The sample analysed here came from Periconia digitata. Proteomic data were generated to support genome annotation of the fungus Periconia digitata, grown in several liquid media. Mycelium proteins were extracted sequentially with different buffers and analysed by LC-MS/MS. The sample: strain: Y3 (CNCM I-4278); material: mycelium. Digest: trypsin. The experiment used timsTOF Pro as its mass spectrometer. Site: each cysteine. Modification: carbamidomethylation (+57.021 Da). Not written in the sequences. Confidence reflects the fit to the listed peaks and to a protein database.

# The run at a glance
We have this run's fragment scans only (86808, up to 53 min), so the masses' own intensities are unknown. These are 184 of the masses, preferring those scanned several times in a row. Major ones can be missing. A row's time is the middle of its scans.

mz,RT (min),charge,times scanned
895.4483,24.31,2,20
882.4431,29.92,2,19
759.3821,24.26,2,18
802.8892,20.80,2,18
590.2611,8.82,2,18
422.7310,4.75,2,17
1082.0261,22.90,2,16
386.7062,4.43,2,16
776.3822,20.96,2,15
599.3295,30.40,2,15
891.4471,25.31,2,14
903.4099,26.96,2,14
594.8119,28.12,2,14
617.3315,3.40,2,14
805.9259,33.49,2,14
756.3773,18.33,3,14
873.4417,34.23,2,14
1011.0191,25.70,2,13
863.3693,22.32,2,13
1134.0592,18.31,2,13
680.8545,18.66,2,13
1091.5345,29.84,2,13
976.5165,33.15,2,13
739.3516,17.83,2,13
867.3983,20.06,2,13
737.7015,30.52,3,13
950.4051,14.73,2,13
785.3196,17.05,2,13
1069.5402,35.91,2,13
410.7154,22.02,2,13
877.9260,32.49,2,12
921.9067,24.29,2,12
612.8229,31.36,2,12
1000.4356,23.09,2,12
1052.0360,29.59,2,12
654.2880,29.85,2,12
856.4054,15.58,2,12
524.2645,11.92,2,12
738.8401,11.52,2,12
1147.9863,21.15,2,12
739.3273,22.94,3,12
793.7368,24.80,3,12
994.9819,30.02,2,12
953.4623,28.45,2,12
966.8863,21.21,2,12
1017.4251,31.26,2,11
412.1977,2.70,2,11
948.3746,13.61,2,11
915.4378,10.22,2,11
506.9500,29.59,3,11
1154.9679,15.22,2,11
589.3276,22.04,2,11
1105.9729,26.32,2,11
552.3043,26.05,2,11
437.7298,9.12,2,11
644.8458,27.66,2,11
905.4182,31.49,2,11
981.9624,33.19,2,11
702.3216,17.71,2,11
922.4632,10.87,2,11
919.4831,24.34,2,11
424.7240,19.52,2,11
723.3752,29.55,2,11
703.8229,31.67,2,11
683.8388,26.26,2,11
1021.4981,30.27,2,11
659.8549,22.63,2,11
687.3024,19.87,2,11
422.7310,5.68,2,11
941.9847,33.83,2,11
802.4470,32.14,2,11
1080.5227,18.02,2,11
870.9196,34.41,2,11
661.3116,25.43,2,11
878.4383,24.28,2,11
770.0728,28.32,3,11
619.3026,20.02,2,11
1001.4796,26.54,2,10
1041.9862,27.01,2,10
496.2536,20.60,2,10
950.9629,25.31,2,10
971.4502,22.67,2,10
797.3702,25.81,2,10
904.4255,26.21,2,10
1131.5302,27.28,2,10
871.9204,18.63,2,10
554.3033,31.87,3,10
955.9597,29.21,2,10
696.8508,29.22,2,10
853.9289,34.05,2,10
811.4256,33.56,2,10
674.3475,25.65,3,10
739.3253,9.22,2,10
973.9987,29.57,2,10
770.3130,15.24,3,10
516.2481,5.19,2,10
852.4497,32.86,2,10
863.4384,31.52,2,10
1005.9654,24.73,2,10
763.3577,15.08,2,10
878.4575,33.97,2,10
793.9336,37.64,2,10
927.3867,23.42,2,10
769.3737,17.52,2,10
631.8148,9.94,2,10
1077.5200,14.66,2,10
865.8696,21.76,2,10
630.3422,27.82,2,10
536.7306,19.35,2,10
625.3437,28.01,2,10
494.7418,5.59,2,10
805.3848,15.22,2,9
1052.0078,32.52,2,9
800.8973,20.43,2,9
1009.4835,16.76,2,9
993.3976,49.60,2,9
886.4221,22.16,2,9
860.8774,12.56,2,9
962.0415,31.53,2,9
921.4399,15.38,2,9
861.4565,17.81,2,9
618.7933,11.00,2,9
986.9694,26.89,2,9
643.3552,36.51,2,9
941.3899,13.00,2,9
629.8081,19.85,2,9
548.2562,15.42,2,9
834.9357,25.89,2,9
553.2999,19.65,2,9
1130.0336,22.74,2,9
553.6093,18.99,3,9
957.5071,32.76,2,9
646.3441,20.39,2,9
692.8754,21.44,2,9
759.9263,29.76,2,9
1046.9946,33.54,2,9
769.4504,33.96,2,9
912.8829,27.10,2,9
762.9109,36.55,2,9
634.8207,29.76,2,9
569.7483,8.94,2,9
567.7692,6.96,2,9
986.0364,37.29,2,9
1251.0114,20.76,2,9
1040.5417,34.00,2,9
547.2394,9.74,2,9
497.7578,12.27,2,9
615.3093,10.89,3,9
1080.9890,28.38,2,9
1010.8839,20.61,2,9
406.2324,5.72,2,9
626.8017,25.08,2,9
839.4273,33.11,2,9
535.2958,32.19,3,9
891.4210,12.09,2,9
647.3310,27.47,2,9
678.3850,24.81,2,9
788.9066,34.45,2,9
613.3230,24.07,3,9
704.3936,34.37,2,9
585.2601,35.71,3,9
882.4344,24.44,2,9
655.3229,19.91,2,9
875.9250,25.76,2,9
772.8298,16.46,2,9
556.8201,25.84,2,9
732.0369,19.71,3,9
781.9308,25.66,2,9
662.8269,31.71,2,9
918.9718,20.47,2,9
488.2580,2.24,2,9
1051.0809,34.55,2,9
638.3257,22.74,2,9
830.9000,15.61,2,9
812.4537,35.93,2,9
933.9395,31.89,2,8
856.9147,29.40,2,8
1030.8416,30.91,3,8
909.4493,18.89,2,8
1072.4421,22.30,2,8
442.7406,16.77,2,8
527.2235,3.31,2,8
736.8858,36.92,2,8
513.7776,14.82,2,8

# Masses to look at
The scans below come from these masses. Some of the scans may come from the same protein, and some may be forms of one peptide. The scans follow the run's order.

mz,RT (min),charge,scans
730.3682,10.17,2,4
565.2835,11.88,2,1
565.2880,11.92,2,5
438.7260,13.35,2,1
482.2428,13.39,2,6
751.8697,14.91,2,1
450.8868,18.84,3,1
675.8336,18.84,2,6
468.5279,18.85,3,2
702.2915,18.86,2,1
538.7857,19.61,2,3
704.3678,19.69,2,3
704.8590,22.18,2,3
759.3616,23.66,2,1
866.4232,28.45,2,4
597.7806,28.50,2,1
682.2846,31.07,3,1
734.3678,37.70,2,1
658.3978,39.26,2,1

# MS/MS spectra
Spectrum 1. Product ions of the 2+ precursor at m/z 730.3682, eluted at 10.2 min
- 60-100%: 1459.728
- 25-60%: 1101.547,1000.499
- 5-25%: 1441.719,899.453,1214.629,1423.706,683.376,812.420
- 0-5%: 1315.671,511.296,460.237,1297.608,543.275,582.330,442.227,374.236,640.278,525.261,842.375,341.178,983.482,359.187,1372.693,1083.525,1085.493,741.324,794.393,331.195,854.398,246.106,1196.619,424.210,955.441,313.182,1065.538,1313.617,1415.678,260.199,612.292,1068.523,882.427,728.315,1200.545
Annotated peaks: 260.199 y2 +LK, 374.236 y3 +N, 511.296 y4 +H, 582.330 y5 +A, 683.376 y6 +T, 812.420 y7 +E, 899.453 y8 +S, 1000.499 y9 +T, 1101.547 y10 +T, 1214.629 y11 +L, 1315.671 y12 +T, 1372.693 y13 +G, 246.106 b3 +SGT, 359.187 b4 +L, 460.237 b5 +T, 1200.545 b12, 1313.617 b13 +L, 882.427 y8-NH3, 983.482 y9-NH3, 1083.525 y10-H2O, 1196.619 y11-H2O, 341.178 b4-H2O, 442.227 b5-H2O, 543.275 b6-H2O, 331.195 a4, 1459.728 p
Peptide call: SGTLTTSETAHNLK
Confidence: firm
Protein: Elongation factor 2 (PDIGIT_LOCUS278, A0A9W4XJB9)

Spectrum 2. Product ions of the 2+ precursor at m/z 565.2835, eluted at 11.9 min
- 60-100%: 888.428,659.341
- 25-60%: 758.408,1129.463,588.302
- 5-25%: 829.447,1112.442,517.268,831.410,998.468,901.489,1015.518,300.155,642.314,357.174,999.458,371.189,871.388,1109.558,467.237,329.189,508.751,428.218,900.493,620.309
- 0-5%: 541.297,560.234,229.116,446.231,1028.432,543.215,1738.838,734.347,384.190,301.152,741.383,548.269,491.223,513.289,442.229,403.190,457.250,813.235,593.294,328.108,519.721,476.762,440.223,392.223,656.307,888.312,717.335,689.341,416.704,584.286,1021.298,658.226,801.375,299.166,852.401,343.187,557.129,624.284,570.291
Annotated peaks: 329.189 y3 +PGR, 457.250 y4 +Q, 620.309 y5 +Y, 734.347 y6 +N, 831.410 y7 +P, 888.428 y8 +G, 508.751 y9 2+ +Q, 299.166 b3 +IQG, 801.375 b7, 440.223 y4-NH3, 717.335 y6-NH3, 871.388 y8-NH3, 999.458 y9-NH3, 656.307 b6-NH3
Peptide call: IQGPNYQPGR
Confidence: firm
Protein: Elongation factor 2 (PDIGIT_LOCUS278, A0A9W4XJB9)

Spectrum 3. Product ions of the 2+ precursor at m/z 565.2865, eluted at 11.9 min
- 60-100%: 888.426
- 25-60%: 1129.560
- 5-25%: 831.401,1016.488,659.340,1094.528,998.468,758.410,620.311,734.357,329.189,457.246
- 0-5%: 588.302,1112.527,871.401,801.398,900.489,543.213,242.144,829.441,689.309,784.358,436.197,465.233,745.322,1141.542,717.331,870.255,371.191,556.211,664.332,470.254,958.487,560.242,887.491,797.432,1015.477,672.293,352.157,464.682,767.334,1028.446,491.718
Same precursor as scan 2 and at about the same time. Recurring here: that scan's y3, y4, y5, y6, y7 and y8.
Annotated peaks: 329.189 y3 +PGR, 457.246 y4 +Q, 620.311 y5 +Y, 734.357 y6 +N, 831.401 y7 +P, 888.426 y8 +G, 1016.488 y9 +Q, 242.144 b2 +IQ, 801.398 b7, 717.331 y6-NH3, 871.401 y8-NH3, 436.197 y8-NH3 2+, 784.358 b7-NH3, 1129.560 p
Peptide call: IQGPNYQPGR
Confidence: firm
Protein: Elongation factor 2 (PDIGIT_LOCUS278, A0A9W4XJB9)

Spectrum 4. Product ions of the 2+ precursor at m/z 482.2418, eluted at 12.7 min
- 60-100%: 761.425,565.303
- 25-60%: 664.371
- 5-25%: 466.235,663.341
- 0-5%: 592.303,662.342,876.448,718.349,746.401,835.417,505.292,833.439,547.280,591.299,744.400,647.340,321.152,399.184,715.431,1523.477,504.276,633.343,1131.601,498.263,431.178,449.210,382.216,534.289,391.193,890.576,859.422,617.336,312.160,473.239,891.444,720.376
Annotated peaks: 466.235 y3 +QYR, 565.303 y4 +V, 664.371 y5 +V, 761.425 y6 +P, 876.448 y7 +D, 399.184 b4, 321.152 y2-NH3, 449.210 y3-NH3, 647.340 y5-NH3, 744.400 y6-NH3, 859.422 y7-NH3, 473.239 p-H2O 2+, 391.193 int VQY
Peptide call: SDPVVQYR
Confidence: firm
Protein: Elongation factor 2 (PDIGIT_LOCUS278, A0A9W4XJB9)

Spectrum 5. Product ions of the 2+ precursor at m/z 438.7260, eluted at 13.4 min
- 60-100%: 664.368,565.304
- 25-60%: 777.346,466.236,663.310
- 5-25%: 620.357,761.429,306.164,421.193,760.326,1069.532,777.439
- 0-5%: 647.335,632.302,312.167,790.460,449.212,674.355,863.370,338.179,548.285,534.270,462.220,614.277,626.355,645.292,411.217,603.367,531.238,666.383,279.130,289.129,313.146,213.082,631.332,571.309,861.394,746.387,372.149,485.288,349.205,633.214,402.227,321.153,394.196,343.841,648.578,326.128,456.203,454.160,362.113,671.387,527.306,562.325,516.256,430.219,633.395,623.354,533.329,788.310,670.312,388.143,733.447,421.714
Compared with scan 4, this peptide measures about 87.03 Da lighter. The peaks in common include scan 4's y3, y4, y5 and y6.
Annotated peaks: 338.179 y2 +YR, 466.236 y3 +Q, 565.304 y4 +V, 664.368 y5 +V, 761.429 y6 +P, 213.082 b2 +DP, 411.217 b4 +VV, 321.153 y2-NH3, 449.212 y3-NH3, 548.285 y4-NH3, 647.335 y5-NH3, 430.219 p-NH3 2+
Peptide call: DPVVQYR
Confidence: firm
Protein: Elongation factor 2 (PDIGIT_LOCUS278, A0A9W4XJB9)

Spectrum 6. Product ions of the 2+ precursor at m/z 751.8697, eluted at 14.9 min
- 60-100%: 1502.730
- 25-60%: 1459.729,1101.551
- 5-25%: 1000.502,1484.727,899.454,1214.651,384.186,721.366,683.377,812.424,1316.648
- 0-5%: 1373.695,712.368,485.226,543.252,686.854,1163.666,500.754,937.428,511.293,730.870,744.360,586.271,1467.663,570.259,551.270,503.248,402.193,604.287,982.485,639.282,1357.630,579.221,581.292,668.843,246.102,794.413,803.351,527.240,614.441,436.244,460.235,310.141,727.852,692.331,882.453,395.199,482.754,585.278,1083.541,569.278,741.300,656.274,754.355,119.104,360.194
Compared with scan 1, the neutral mass is about 43.00 Da heavier. Recurring here: scan 1's y4, y6, y7, y8, y9, y10 and y11. Shifted by that mass: that scan's b4 to 402.193, b5 to 503.248.
Annotated peaks: 511.293 y4, 683.377 y6 +TA, 812.424 y7 +E, 899.454 y8 +S, 1000.502 y9 +T, 500.754 y9 2+, 1101.551 y10 +T, 551.270 y10 2+, 1214.651 y11 +L, 686.854 y13 2+ +GT, 402.193 b4, 503.248 b5 +T, 604.287 b6 +T, 794.413 y7-H2O, 982.485 y9-H2O, 1083.541 y10-H2O, 384.186 b4-H2O, 485.226 b5-H2O, 1502.730 p
Peptide call: (+43.01)-SGTLTTSETAHNLK
Confidence: good
Protein: Elongation factor 2 (PDIGIT_LOCUS278, A0A9W4XJB9)

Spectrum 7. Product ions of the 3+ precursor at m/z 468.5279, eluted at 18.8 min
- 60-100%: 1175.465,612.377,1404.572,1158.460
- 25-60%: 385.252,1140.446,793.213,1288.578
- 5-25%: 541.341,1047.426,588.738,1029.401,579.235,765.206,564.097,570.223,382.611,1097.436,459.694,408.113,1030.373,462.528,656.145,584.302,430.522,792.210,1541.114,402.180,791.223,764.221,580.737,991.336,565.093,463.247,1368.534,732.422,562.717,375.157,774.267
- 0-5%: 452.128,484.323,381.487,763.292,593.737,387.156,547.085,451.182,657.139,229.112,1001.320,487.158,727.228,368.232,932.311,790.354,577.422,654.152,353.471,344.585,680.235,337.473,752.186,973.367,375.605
Annotated peaks: 385.252 y3 +PLR, 484.323 y4 +V, 541.341 y5 +G, 612.377 y6 +A, 1175.465 y10, 792.210 b6, 368.232 y3-NH3, 732.422 y7-NH3, 1158.460 y10-NH3, 579.235 y10-H2O 2+, 1001.320 b9-H2O, 462.528 p-H2O 3+
Peptide call: DLEEDHAGVPLR and an iron(III) ion in place of three protons (+52.911 Da), position not fixed by the fragments
Confidence: tentative
Protein: Elongation factor 2 (PDIGIT_LOCUS278, A0A9W4XJB9), if the peptide is right

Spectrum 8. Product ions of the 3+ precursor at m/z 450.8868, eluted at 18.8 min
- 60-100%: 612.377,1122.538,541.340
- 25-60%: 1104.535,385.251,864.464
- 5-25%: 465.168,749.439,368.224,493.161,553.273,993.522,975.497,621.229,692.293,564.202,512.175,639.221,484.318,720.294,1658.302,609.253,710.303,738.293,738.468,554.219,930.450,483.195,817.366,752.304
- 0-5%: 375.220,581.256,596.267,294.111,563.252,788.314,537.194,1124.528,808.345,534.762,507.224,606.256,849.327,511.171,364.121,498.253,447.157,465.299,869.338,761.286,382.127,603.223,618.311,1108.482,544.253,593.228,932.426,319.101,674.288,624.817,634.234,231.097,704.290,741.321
Annotated peaks: 385.251 y3 +PLR, 484.318 y4 +V, 541.340 y5 +G, 612.377 y6 +A, 749.439 y7 +H, 375.220 y7 2+, 864.464 y8 +D, 1122.538 y10 +EE, 618.311 y11 2+ +L, 368.224 y3-NH3, 975.497 y9-H2O, 1104.535 y10-H2O, 849.327 b8-H2O, 511.171 int EEDH
Peptide call: DLEEDHAGVPLR
Confidence: firm
Protein: Elongation factor 2 (PDIGIT_LOCUS278, A0A9W4XJB9)

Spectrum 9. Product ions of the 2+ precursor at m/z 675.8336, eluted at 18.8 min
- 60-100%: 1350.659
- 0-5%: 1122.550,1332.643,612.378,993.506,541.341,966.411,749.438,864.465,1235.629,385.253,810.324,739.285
The same neutral mass as scan 8, in a different charge state and at about the same time. The peaks in common include that scan's y3, y5, y6, y7, y8 and y10.
Annotated peaks: 385.253 y3 +PLR, 541.341 y5 +GV, 612.378 y6 +A, 749.438 y7 +H, 864.465 y8 +D, 993.506 y9 +E, 1122.550 y10 +E, 1235.629 y11 +L, 739.285 b6, 810.324 b7 +A, 966.411 b9 +GV, 1350.659 p
Peptide call: DLEEDHAGVPLR
Confidence: firm
Protein: Elongation factor 2 (PDIGIT_LOCUS278, A0A9W4XJB9)

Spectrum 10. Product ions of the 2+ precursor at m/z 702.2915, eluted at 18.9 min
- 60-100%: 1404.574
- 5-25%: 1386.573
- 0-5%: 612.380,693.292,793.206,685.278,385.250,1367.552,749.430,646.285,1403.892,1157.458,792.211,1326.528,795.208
Annotated peaks: 385.250 y3 +PLR, 612.380 y6 +AGV, 749.430 y7 +H, 792.211 b6, 1157.458 y10-H2O, 693.292 p-H2O 2+
Peptide call: DLEEDHAGVPLR plus an iron(III) ion in place of three protons (+52.911 Da), site not determined
Confidence: tentative
Protein: Elongation factor 2 (PDIGIT_LOCUS278, A0A9W4XJB9), if the peptide is right

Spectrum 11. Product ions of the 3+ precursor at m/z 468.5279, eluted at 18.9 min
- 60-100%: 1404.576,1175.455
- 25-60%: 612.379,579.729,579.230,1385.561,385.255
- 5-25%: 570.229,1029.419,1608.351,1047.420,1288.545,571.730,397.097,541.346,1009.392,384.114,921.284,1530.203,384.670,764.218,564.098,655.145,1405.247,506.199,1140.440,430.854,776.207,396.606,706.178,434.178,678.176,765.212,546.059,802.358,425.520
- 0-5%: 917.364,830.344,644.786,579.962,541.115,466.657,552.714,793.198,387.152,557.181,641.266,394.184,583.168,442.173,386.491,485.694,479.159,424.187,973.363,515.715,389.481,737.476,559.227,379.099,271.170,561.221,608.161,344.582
Compared with scan 9, this peptide measures about 52.91 Da heavier. Shared peaks include scan 9's y3, y5 and y6. Shifted by that mass: scan 9's y8 to 917.364, y10 to 1175.455, y11 to 1288.545.
Annotated peaks: 385.255 y3 +PLR, 541.346 y5 +GV, 612.379 y6 +A, 917.364 y8 +D(+52.91)H, 1175.455 y10 +EE, 1288.545 y11 +L, 644.786 y11 2+, 655.145 b5, 396.606 b6 2+ +H, 579.230 y10-H2O 2+, 579.729 y10-NH3 2+
Peptide call: DLEEDHAGVPLR, carrying an iron(III) ion in place of three protons (+52.911 Da) at an undetermined site
Confidence: good
Protein: Elongation factor 2 (PDIGIT_LOCUS278, A0A9W4XJB9)

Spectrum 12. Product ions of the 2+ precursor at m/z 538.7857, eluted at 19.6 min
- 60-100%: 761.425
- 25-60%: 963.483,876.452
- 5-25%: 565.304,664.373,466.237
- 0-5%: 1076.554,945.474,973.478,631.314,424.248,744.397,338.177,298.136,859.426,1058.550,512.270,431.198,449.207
Relative to scan 4, the neutral mass is about 113.09 Da heavier. Recurring here: scan 4's y3, y4, y5, y6 and y7. Shifted by that mass: scan 4's b4 to 512.270 (b5 here).
Annotated peaks: 338.177 y2 +YR, 466.237 y3 +Q, 565.304 y4 +V, 664.373 y5 +V, 761.425 y6 +P, 876.452 y7 +D, 963.483 y8 +S, 512.270 b5, 449.207 y3-NH3, 744.397 y6-NH3, 859.426 y7-NH3, 945.474 y8-H2O, 298.136 b3-H2O
Peptide call: ISDPVVQYR
Confidence: firm
Protein: Elongation factor 2 (PDIGIT_LOCUS278, A0A9W4XJB9)

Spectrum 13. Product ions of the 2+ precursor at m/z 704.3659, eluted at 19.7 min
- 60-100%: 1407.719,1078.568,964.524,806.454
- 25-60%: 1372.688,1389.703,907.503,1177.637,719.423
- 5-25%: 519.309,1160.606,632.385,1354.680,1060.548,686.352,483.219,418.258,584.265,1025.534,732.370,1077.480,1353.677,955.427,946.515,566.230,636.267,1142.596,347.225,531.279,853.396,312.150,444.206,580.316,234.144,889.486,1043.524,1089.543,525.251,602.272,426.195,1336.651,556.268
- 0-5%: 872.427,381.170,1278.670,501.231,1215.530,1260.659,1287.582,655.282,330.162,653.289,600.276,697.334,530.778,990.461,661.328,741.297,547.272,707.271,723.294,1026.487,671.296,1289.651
Annotated peaks: 234.144 y2 +SK, 347.225 y3 +L, 418.258 y4 +A, 519.309 y5 +T, 632.385 y6 +I, 719.423 y7 +S, 806.454 y8 +S, 907.503 y9 +T, 964.524 y10 +G, 1078.568 y11 +N, 1177.637 y12 +V, 1278.670 y13 +T, 330.162 b3 +ETV, 444.206 b4 +N, 501.231 b5 +G, 602.272 b6 +T, 990.461 b10, 889.486 y9-H2O, 946.515 y10-H2O, 1060.548 y11-H2O, 530.778 y11-H2O 2+, 531.279 y11-NH3 2+, 1160.606 y12-NH3, 580.316 y12-H2O 2+, 1260.659 y13-H2O, 312.150 b3-H2O, 426.195 b4-H2O, 483.219 b5-H2O, 584.265 b6-H2O, 671.296 b7-H2O, 1407.719 p
Peptide call: ETVNGTSSITALSK
Confidence: firm
Protein: Elongation factor 2 (PDIGIT_LOCUS278, A0A9W4XJB9)

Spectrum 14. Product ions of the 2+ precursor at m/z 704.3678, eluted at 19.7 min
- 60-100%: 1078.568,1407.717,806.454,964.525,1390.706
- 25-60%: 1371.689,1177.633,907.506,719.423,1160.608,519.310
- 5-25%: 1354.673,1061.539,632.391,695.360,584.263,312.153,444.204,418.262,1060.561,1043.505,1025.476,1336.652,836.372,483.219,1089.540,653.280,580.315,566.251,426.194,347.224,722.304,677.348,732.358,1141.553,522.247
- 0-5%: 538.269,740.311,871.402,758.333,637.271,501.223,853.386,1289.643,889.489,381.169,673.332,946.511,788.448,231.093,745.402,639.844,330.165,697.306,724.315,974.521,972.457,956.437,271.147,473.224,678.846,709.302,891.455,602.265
The same precursor as scan 13 and at about the same time. The peaks in common include that scan's y5, y6, y7, y8, y9, y10, y11 and y12.
Annotated peaks: 347.224 y3 +LSK, 418.262 y4 +A, 519.310 y5 +T, 632.391 y6 +I, 719.423 y7 +S, 806.454 y8 +S, 907.506 y9 +T, 964.525 y10 +G, 1078.568 y11 +N, 1177.633 y12 +V, 639.844 y13 2+ +T, 231.093 b2 +ET, 330.165 b3 +V, 444.204 b4 +N, 501.223 b5 +G, 602.265 b6 +T, 788.448 y8-H2O, 889.489 y9-H2O, 946.511 y10-H2O, 1060.561 y11-H2O, 1061.539 y11-NH3, 1160.608 y12-NH3, 580.315 y12-H2O 2+, 312.153 b3-H2O, 426.194 b4-H2O, 483.219 b5-H2O, 584.263 b6-H2O, 758.333 b8-H2O, 871.402 b9-H2O, 972.457 b10-H2O, 1043.505 b11-H2O, 695.360 p-H2O 2+, 1407.717 p
Peptide call: ETVNGTSSITALSK
Confidence: firm
Protein: Elongation factor 2 (PDIGIT_LOCUS278, A0A9W4XJB9)

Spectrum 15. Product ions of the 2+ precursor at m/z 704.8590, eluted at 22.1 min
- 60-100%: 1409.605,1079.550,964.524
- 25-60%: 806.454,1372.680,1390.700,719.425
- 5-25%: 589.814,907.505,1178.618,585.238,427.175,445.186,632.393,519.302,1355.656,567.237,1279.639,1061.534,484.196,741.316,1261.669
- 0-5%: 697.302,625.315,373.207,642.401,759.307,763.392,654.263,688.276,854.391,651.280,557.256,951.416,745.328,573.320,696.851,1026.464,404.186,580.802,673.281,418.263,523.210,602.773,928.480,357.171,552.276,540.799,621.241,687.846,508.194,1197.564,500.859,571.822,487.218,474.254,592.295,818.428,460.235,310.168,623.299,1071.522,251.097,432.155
Against scan 14, the neutral mass is about 0.98 Da heavier. Shared peaks include scan 14's y4, y6, y7, y8, y9 and y10. Shifted by that mass: that scan's b4 to 445.186, y11 to 1079.550, y12 to 1178.618.
Annotated peaks: 418.263 y4, 632.393 y6 +IT, 719.425 y7 +S, 806.454 y8 +S, 907.505 y9 +T, 964.524 y10 +G, 1079.550 y11 +N(+0.98), 1178.618 y12 +V, 589.814 y12 2+, 445.186 b4, 474.254 y10-NH3 2+, 1061.534 y11-H2O, 580.802 y12-H2O 2+, 427.175 b4-H2O, 484.196 b5-H2O, 759.307 b8-H2O, 373.207 int SITA
Peptide call: ETVN(+0.98)GTSSITALSK
Confidence: firm
Protein: Elongation factor 2 (PDIGIT_LOCUS278, A0A9W4XJB9)

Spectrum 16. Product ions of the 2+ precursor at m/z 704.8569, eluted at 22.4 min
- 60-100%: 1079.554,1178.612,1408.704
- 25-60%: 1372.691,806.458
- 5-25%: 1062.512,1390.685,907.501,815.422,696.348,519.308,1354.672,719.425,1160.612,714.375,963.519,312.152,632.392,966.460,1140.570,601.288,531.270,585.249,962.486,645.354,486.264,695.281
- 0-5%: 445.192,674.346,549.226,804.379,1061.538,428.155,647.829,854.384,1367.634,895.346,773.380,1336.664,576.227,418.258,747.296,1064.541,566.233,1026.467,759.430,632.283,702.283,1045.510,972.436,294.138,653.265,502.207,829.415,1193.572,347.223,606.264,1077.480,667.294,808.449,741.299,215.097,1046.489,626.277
The same precursor as scan 15 and at about the same time. The peaks in common include scan 15's b4, y4, y6, y7, y8, y9, y11 and y12.
Annotated peaks: 347.223 y3 +LSK, 418.258 y4 +A, 519.308 y5 +T, 632.392 y6 +I, 719.425 y7 +S, 806.458 y8 +S, 907.501 y9 +T, 1079.554 y11 +N(+0.98)G, 1178.612 y12 +V, 445.192 b4, 502.207 b5 +G, 1062.512 b11, 1061.538 y11-H2O, 531.270 y11-H2O 2+, 1160.612 y12-H2O, 312.152 b3-H2O, 428.155 b4-NH3, 585.249 b6-H2O, 696.348 p-NH3 2+, 1408.704 p
Peptide call: ETVN(+0.98)GTSSITALSK
Confidence: firm
Protein: Elongation factor 2 (PDIGIT_LOCUS278, A0A9W4XJB9)

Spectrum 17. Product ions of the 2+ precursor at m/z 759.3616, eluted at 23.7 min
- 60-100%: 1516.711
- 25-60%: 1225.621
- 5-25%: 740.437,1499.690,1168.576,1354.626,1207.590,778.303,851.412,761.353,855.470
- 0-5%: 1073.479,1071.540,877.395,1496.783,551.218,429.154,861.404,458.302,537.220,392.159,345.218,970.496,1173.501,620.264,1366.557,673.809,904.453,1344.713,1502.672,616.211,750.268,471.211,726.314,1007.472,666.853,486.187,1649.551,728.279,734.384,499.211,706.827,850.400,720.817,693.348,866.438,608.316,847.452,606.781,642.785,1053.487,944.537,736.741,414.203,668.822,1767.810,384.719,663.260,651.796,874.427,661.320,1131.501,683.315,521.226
Annotated peaks: 345.218 y3 +GIR, 458.302 y4 +I, 740.437 y7 +PNA, 855.470 y8 +D, 970.496 y9 +D, 1071.540 y10 +T, 1168.576 y11 +P, 1225.621 y12 +G, 663.260 b6, 778.303 b7 +D, 1173.501 b11, 1207.590 y12-H2O, 668.822 y13-H2O 2+
Peptide call: YEGPTDDPNAIGIR
Confidence: firm
Protein: Elongation factor 2 (PDIGIT_LOCUS278, A0A9W4XJB9)

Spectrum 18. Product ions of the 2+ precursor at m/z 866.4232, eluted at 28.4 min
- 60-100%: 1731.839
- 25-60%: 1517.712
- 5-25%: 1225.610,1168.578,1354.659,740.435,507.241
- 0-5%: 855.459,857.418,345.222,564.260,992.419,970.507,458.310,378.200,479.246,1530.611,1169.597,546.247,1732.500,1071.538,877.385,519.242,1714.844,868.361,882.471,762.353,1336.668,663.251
Compared with scan 17, this peptide measures about 214.12 Da heavier. The peaks in common include scan 17's y3, y4, y7, y8, y9, y10, y11 and y12. Moved by the same mass: that scan's b6 to 877.385 (b8 here), b7 to 992.419 (b9 here).
Annotated peaks: 345.222 y3 +GIR, 458.310 y4 +I, 740.435 y7 +PNA, 855.459 y8 +D, 970.507 y9 +D, 1071.538 y10 +T, 1168.578 y11 +P, 1225.610 y12 +G, 1354.659 y13 +E, 1517.712 y14 +Y, 378.200 b3 +TLY, 507.241 b4 +E, 564.260 b5 +G, 762.353 b7 +PT, 877.385 b8 +D, 992.419 b9 +D, 546.247 b5-H2O, 479.246 a4, 857.418 p-H2O 2+, 1731.839 p
Peptide call: TLYEGPTDDPNAIGIR
Confidence: firm
Protein: Elongation factor 2 (PDIGIT_LOCUS278, A0A9W4XJB9)

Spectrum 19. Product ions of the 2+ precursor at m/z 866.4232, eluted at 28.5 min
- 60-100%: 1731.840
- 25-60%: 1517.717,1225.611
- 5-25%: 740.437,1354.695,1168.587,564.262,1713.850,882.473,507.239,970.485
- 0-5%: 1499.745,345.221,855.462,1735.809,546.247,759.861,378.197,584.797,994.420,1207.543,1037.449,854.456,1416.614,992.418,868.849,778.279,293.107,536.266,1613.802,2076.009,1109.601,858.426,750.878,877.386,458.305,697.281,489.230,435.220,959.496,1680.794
Same precursor as scan 18 and at about the same time. Shared peaks include scan 18's y3, y4, y7, y8, y9, y11, y12 and y14.
Annotated peaks: 345.221 y3 +GIR, 458.305 y4 +I, 740.437 y7 +PNA, 855.462 y8 +D, 970.485 y9 +D, 536.266 y10 2+ +T, 1168.587 y11 +P, 584.797 y11 2+, 1225.611 y12 +G, 1517.717 y14 +YE, 378.197 b3 +TLY, 507.239 b4 +E, 564.262 b5 +G, 877.386 b8 +PTD, 992.418 b9 +D, 489.230 b4-H2O, 546.247 b5-H2O, 1731.840 p
Peptide call: TLYEGPTDDPNAIGIR
Confidence: firm
Protein: Elongation factor 2 (PDIGIT_LOCUS278, A0A9W4XJB9)

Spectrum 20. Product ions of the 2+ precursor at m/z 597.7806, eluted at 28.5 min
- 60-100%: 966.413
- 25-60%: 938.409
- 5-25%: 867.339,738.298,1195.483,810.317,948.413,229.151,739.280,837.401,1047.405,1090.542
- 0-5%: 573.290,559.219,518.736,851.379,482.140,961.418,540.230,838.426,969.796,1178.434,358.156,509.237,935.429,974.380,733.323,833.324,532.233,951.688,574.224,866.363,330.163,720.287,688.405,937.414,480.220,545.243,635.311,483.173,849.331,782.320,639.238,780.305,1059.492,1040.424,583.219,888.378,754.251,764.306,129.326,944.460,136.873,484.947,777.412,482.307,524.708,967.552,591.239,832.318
Compared with scan 9, this peptide measures about 156.11 Da lighter. Shared peaks include that scan's b6, b7 and b9. Moved by the same mass: scan 9's y3 to 229.151 (y2 here), y9 to 837.401 (y8 here).
Annotated peaks: 229.151 y2 +PL, 837.401 y8, 358.156 b3 +DLE, 739.280 b6 +EDH, 810.317 b7 +A, 867.339 b8 +G, 966.413 b9 +V, 532.233 b10 2+ +P, 849.331 b8-H2O, 330.163 a3, 782.320 a7, 938.409 a9
Peptide call: DLEEDHAGVPL
Confidence: firm
Protein: Elongation factor 2 (PDIGIT_LOCUS278, A0A9W4XJB9)

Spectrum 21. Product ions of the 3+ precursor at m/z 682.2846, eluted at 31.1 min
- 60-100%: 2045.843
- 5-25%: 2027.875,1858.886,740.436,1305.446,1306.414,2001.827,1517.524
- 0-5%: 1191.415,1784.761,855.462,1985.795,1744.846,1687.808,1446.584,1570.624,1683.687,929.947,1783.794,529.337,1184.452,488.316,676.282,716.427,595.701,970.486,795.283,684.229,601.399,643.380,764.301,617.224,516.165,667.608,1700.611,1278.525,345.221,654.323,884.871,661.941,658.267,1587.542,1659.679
Annotated peaks: 345.221 y3 +GIR, 529.337 y5 +AI, 643.380 y6 +N, 740.436 y7 +P, 855.462 y8 +D, 1278.525 y12, 1570.624 y14 +YE, 1683.687 y15 +L, 1784.761 y16 +T, 1587.542 b14, 1700.611 b15 +I, 676.282 p-H2O 3+
Peptide call: METLYEGPTDDPNAIGIR with an iron(III) ion in place of three protons (+52.911 Da) (unlocalised)
Confidence: tentative
Protein: Elongation factor 2 (PDIGIT_LOCUS278, A0A9W4XJB9), if the peptide is right

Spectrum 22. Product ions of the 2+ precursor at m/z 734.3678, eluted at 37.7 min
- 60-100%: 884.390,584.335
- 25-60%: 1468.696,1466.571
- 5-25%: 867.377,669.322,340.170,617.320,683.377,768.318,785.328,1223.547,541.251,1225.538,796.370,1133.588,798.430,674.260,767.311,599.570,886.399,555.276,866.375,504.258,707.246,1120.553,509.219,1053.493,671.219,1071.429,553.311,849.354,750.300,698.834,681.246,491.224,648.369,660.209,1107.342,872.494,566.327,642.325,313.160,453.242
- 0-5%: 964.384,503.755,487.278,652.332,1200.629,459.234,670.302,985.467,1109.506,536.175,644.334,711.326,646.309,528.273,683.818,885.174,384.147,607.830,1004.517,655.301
Annotated peaks: 487.278 y5, 584.335 y6 +P, 798.430 y8 +DV, 541.251 b5, 670.302 b6 +E, 785.328 b7 +D, 884.390 b8 +V, 1109.506 b11 +PAG, 1223.547 b12 +N, 767.311 b7-H2O, 866.375 b8-H2O, 867.377 b8-NH3, 453.242 int PAGNI
Peptide call: NTDPIEDVPAGNIL
Confidence: firm
Protein: Elongation factor 2 (PDIGIT_LOCUS278, A0A9W4XJB9)

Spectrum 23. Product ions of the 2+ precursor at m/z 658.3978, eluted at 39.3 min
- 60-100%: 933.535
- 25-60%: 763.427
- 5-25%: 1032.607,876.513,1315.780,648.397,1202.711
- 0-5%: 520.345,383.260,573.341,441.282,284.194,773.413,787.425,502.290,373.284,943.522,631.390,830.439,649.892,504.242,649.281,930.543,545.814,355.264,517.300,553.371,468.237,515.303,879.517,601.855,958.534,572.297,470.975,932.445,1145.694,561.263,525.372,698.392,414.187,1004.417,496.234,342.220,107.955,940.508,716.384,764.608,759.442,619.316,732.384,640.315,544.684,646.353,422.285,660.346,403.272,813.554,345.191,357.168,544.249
Annotated peaks: 373.284 y3 +LLK, 520.345 y4 +F, 648.397 y5 +Q, 763.427 y6 +D, 876.513 y7 +I, 933.535 y8 +G, 1032.607 y9 +V, 1145.694 y10 +L, 573.341 y10 2+, 1202.711 y11 +G, 601.855 y11 2+, 284.194 b3 +LGL, 383.260 b4 +V, 553.371 b6 +GI, 943.522 b9 +DQF, 631.390 y5-NH3, 525.372 a6, 649.892 p-NH3 2+, 504.242 int IDQF
Peptide call: LGLVGIDQFLLK
Confidence: firm
Protein: Elongation factor 2 (PDIGIT_LOCUS278, A0A9W4XJB9)

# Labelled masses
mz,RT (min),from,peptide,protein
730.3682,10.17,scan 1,SGTLTTSETAHNLK,Elongation factor 2 (A0A9W4XJB9)
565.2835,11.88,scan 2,IQGPNYQPGR,Elongation factor 2 (A0A9W4XJB9)
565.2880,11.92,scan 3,IQGPNYQPGR,Elongation factor 2 (A0A9W4XJB9)
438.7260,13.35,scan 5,DPVVQYR,Elongation factor 2 (A0A9W4XJB9)
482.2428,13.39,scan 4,SDPVVQYR,Elongation factor 2 (A0A9W4XJB9)
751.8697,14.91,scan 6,(+43.01)-SGTLTTSETAHNLK,Elongation factor 2 (A0A9W4XJB9)
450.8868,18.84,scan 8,DLEEDHAGVPLR,Elongation factor 2 (A0A9W4XJB9)
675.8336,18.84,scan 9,DLEEDHAGVPLR,Elongation factor 2 (A0A9W4XJB9)
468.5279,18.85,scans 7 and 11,DLEEDHAGVPLR with an iron(III) ion in place of three protons (+52.911 Da) (unlocalised),Elongation factor 2 (A0A9W4XJB9)
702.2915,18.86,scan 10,"DLEEDHAGVPLR and an iron(III) ion in place of three protons (+52.911 Da), position not fixed by the fragments (only a guess)","Elongation factor 2 (A0A9W4XJB9), if the peptide is right"
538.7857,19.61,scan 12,ISDPVVQYR,Elongation factor 2 (A0A9W4XJB9)
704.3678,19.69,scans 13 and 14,ETVNGTSSITALSK,Elongation factor 2 (A0A9W4XJB9)
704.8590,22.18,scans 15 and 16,ETVN(+0.98)GTSSITALSK,Elongation factor 2 (A0A9W4XJB9)
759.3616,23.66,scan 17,YEGPTDDPNAIGIR,Elongation factor 2 (A0A9W4XJB9)
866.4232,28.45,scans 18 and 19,TLYEGPTDDPNAIGIR,Elongation factor 2 (A0A9W4XJB9)
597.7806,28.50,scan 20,DLEEDHAGVPL,Elongation factor 2 (A0A9W4XJB9)
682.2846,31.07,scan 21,METLYEGPTDDPNAIGIR with an iron(III) ion in place of three protons (+52.911 Da) (unlocalised) (only a guess),"Elongation factor 2 (A0A9W4XJB9), if the peptide is right"
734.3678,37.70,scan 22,NTDPIEDVPAGNIL,Elongation factor 2 (A0A9W4XJB9)
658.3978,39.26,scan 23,LGLVGIDQFLLK,Elongation factor 2 (A0A9W4XJB9)

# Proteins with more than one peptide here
- Scans 1, 2, 3, 4, 5, 6, 8, 9, 11, 12, 13, 14, 15, 16, 17, 18, 19, 20, 22 and 23: 12 peptides of Elongation factor 2 (PDIGIT_LOCUS278, A0A9W4XJB9). These scans cover residues 355-370, 413-422, 441-479 and 544-578 of its 843 residues. Scans 7, 10 and 21 may belong here too.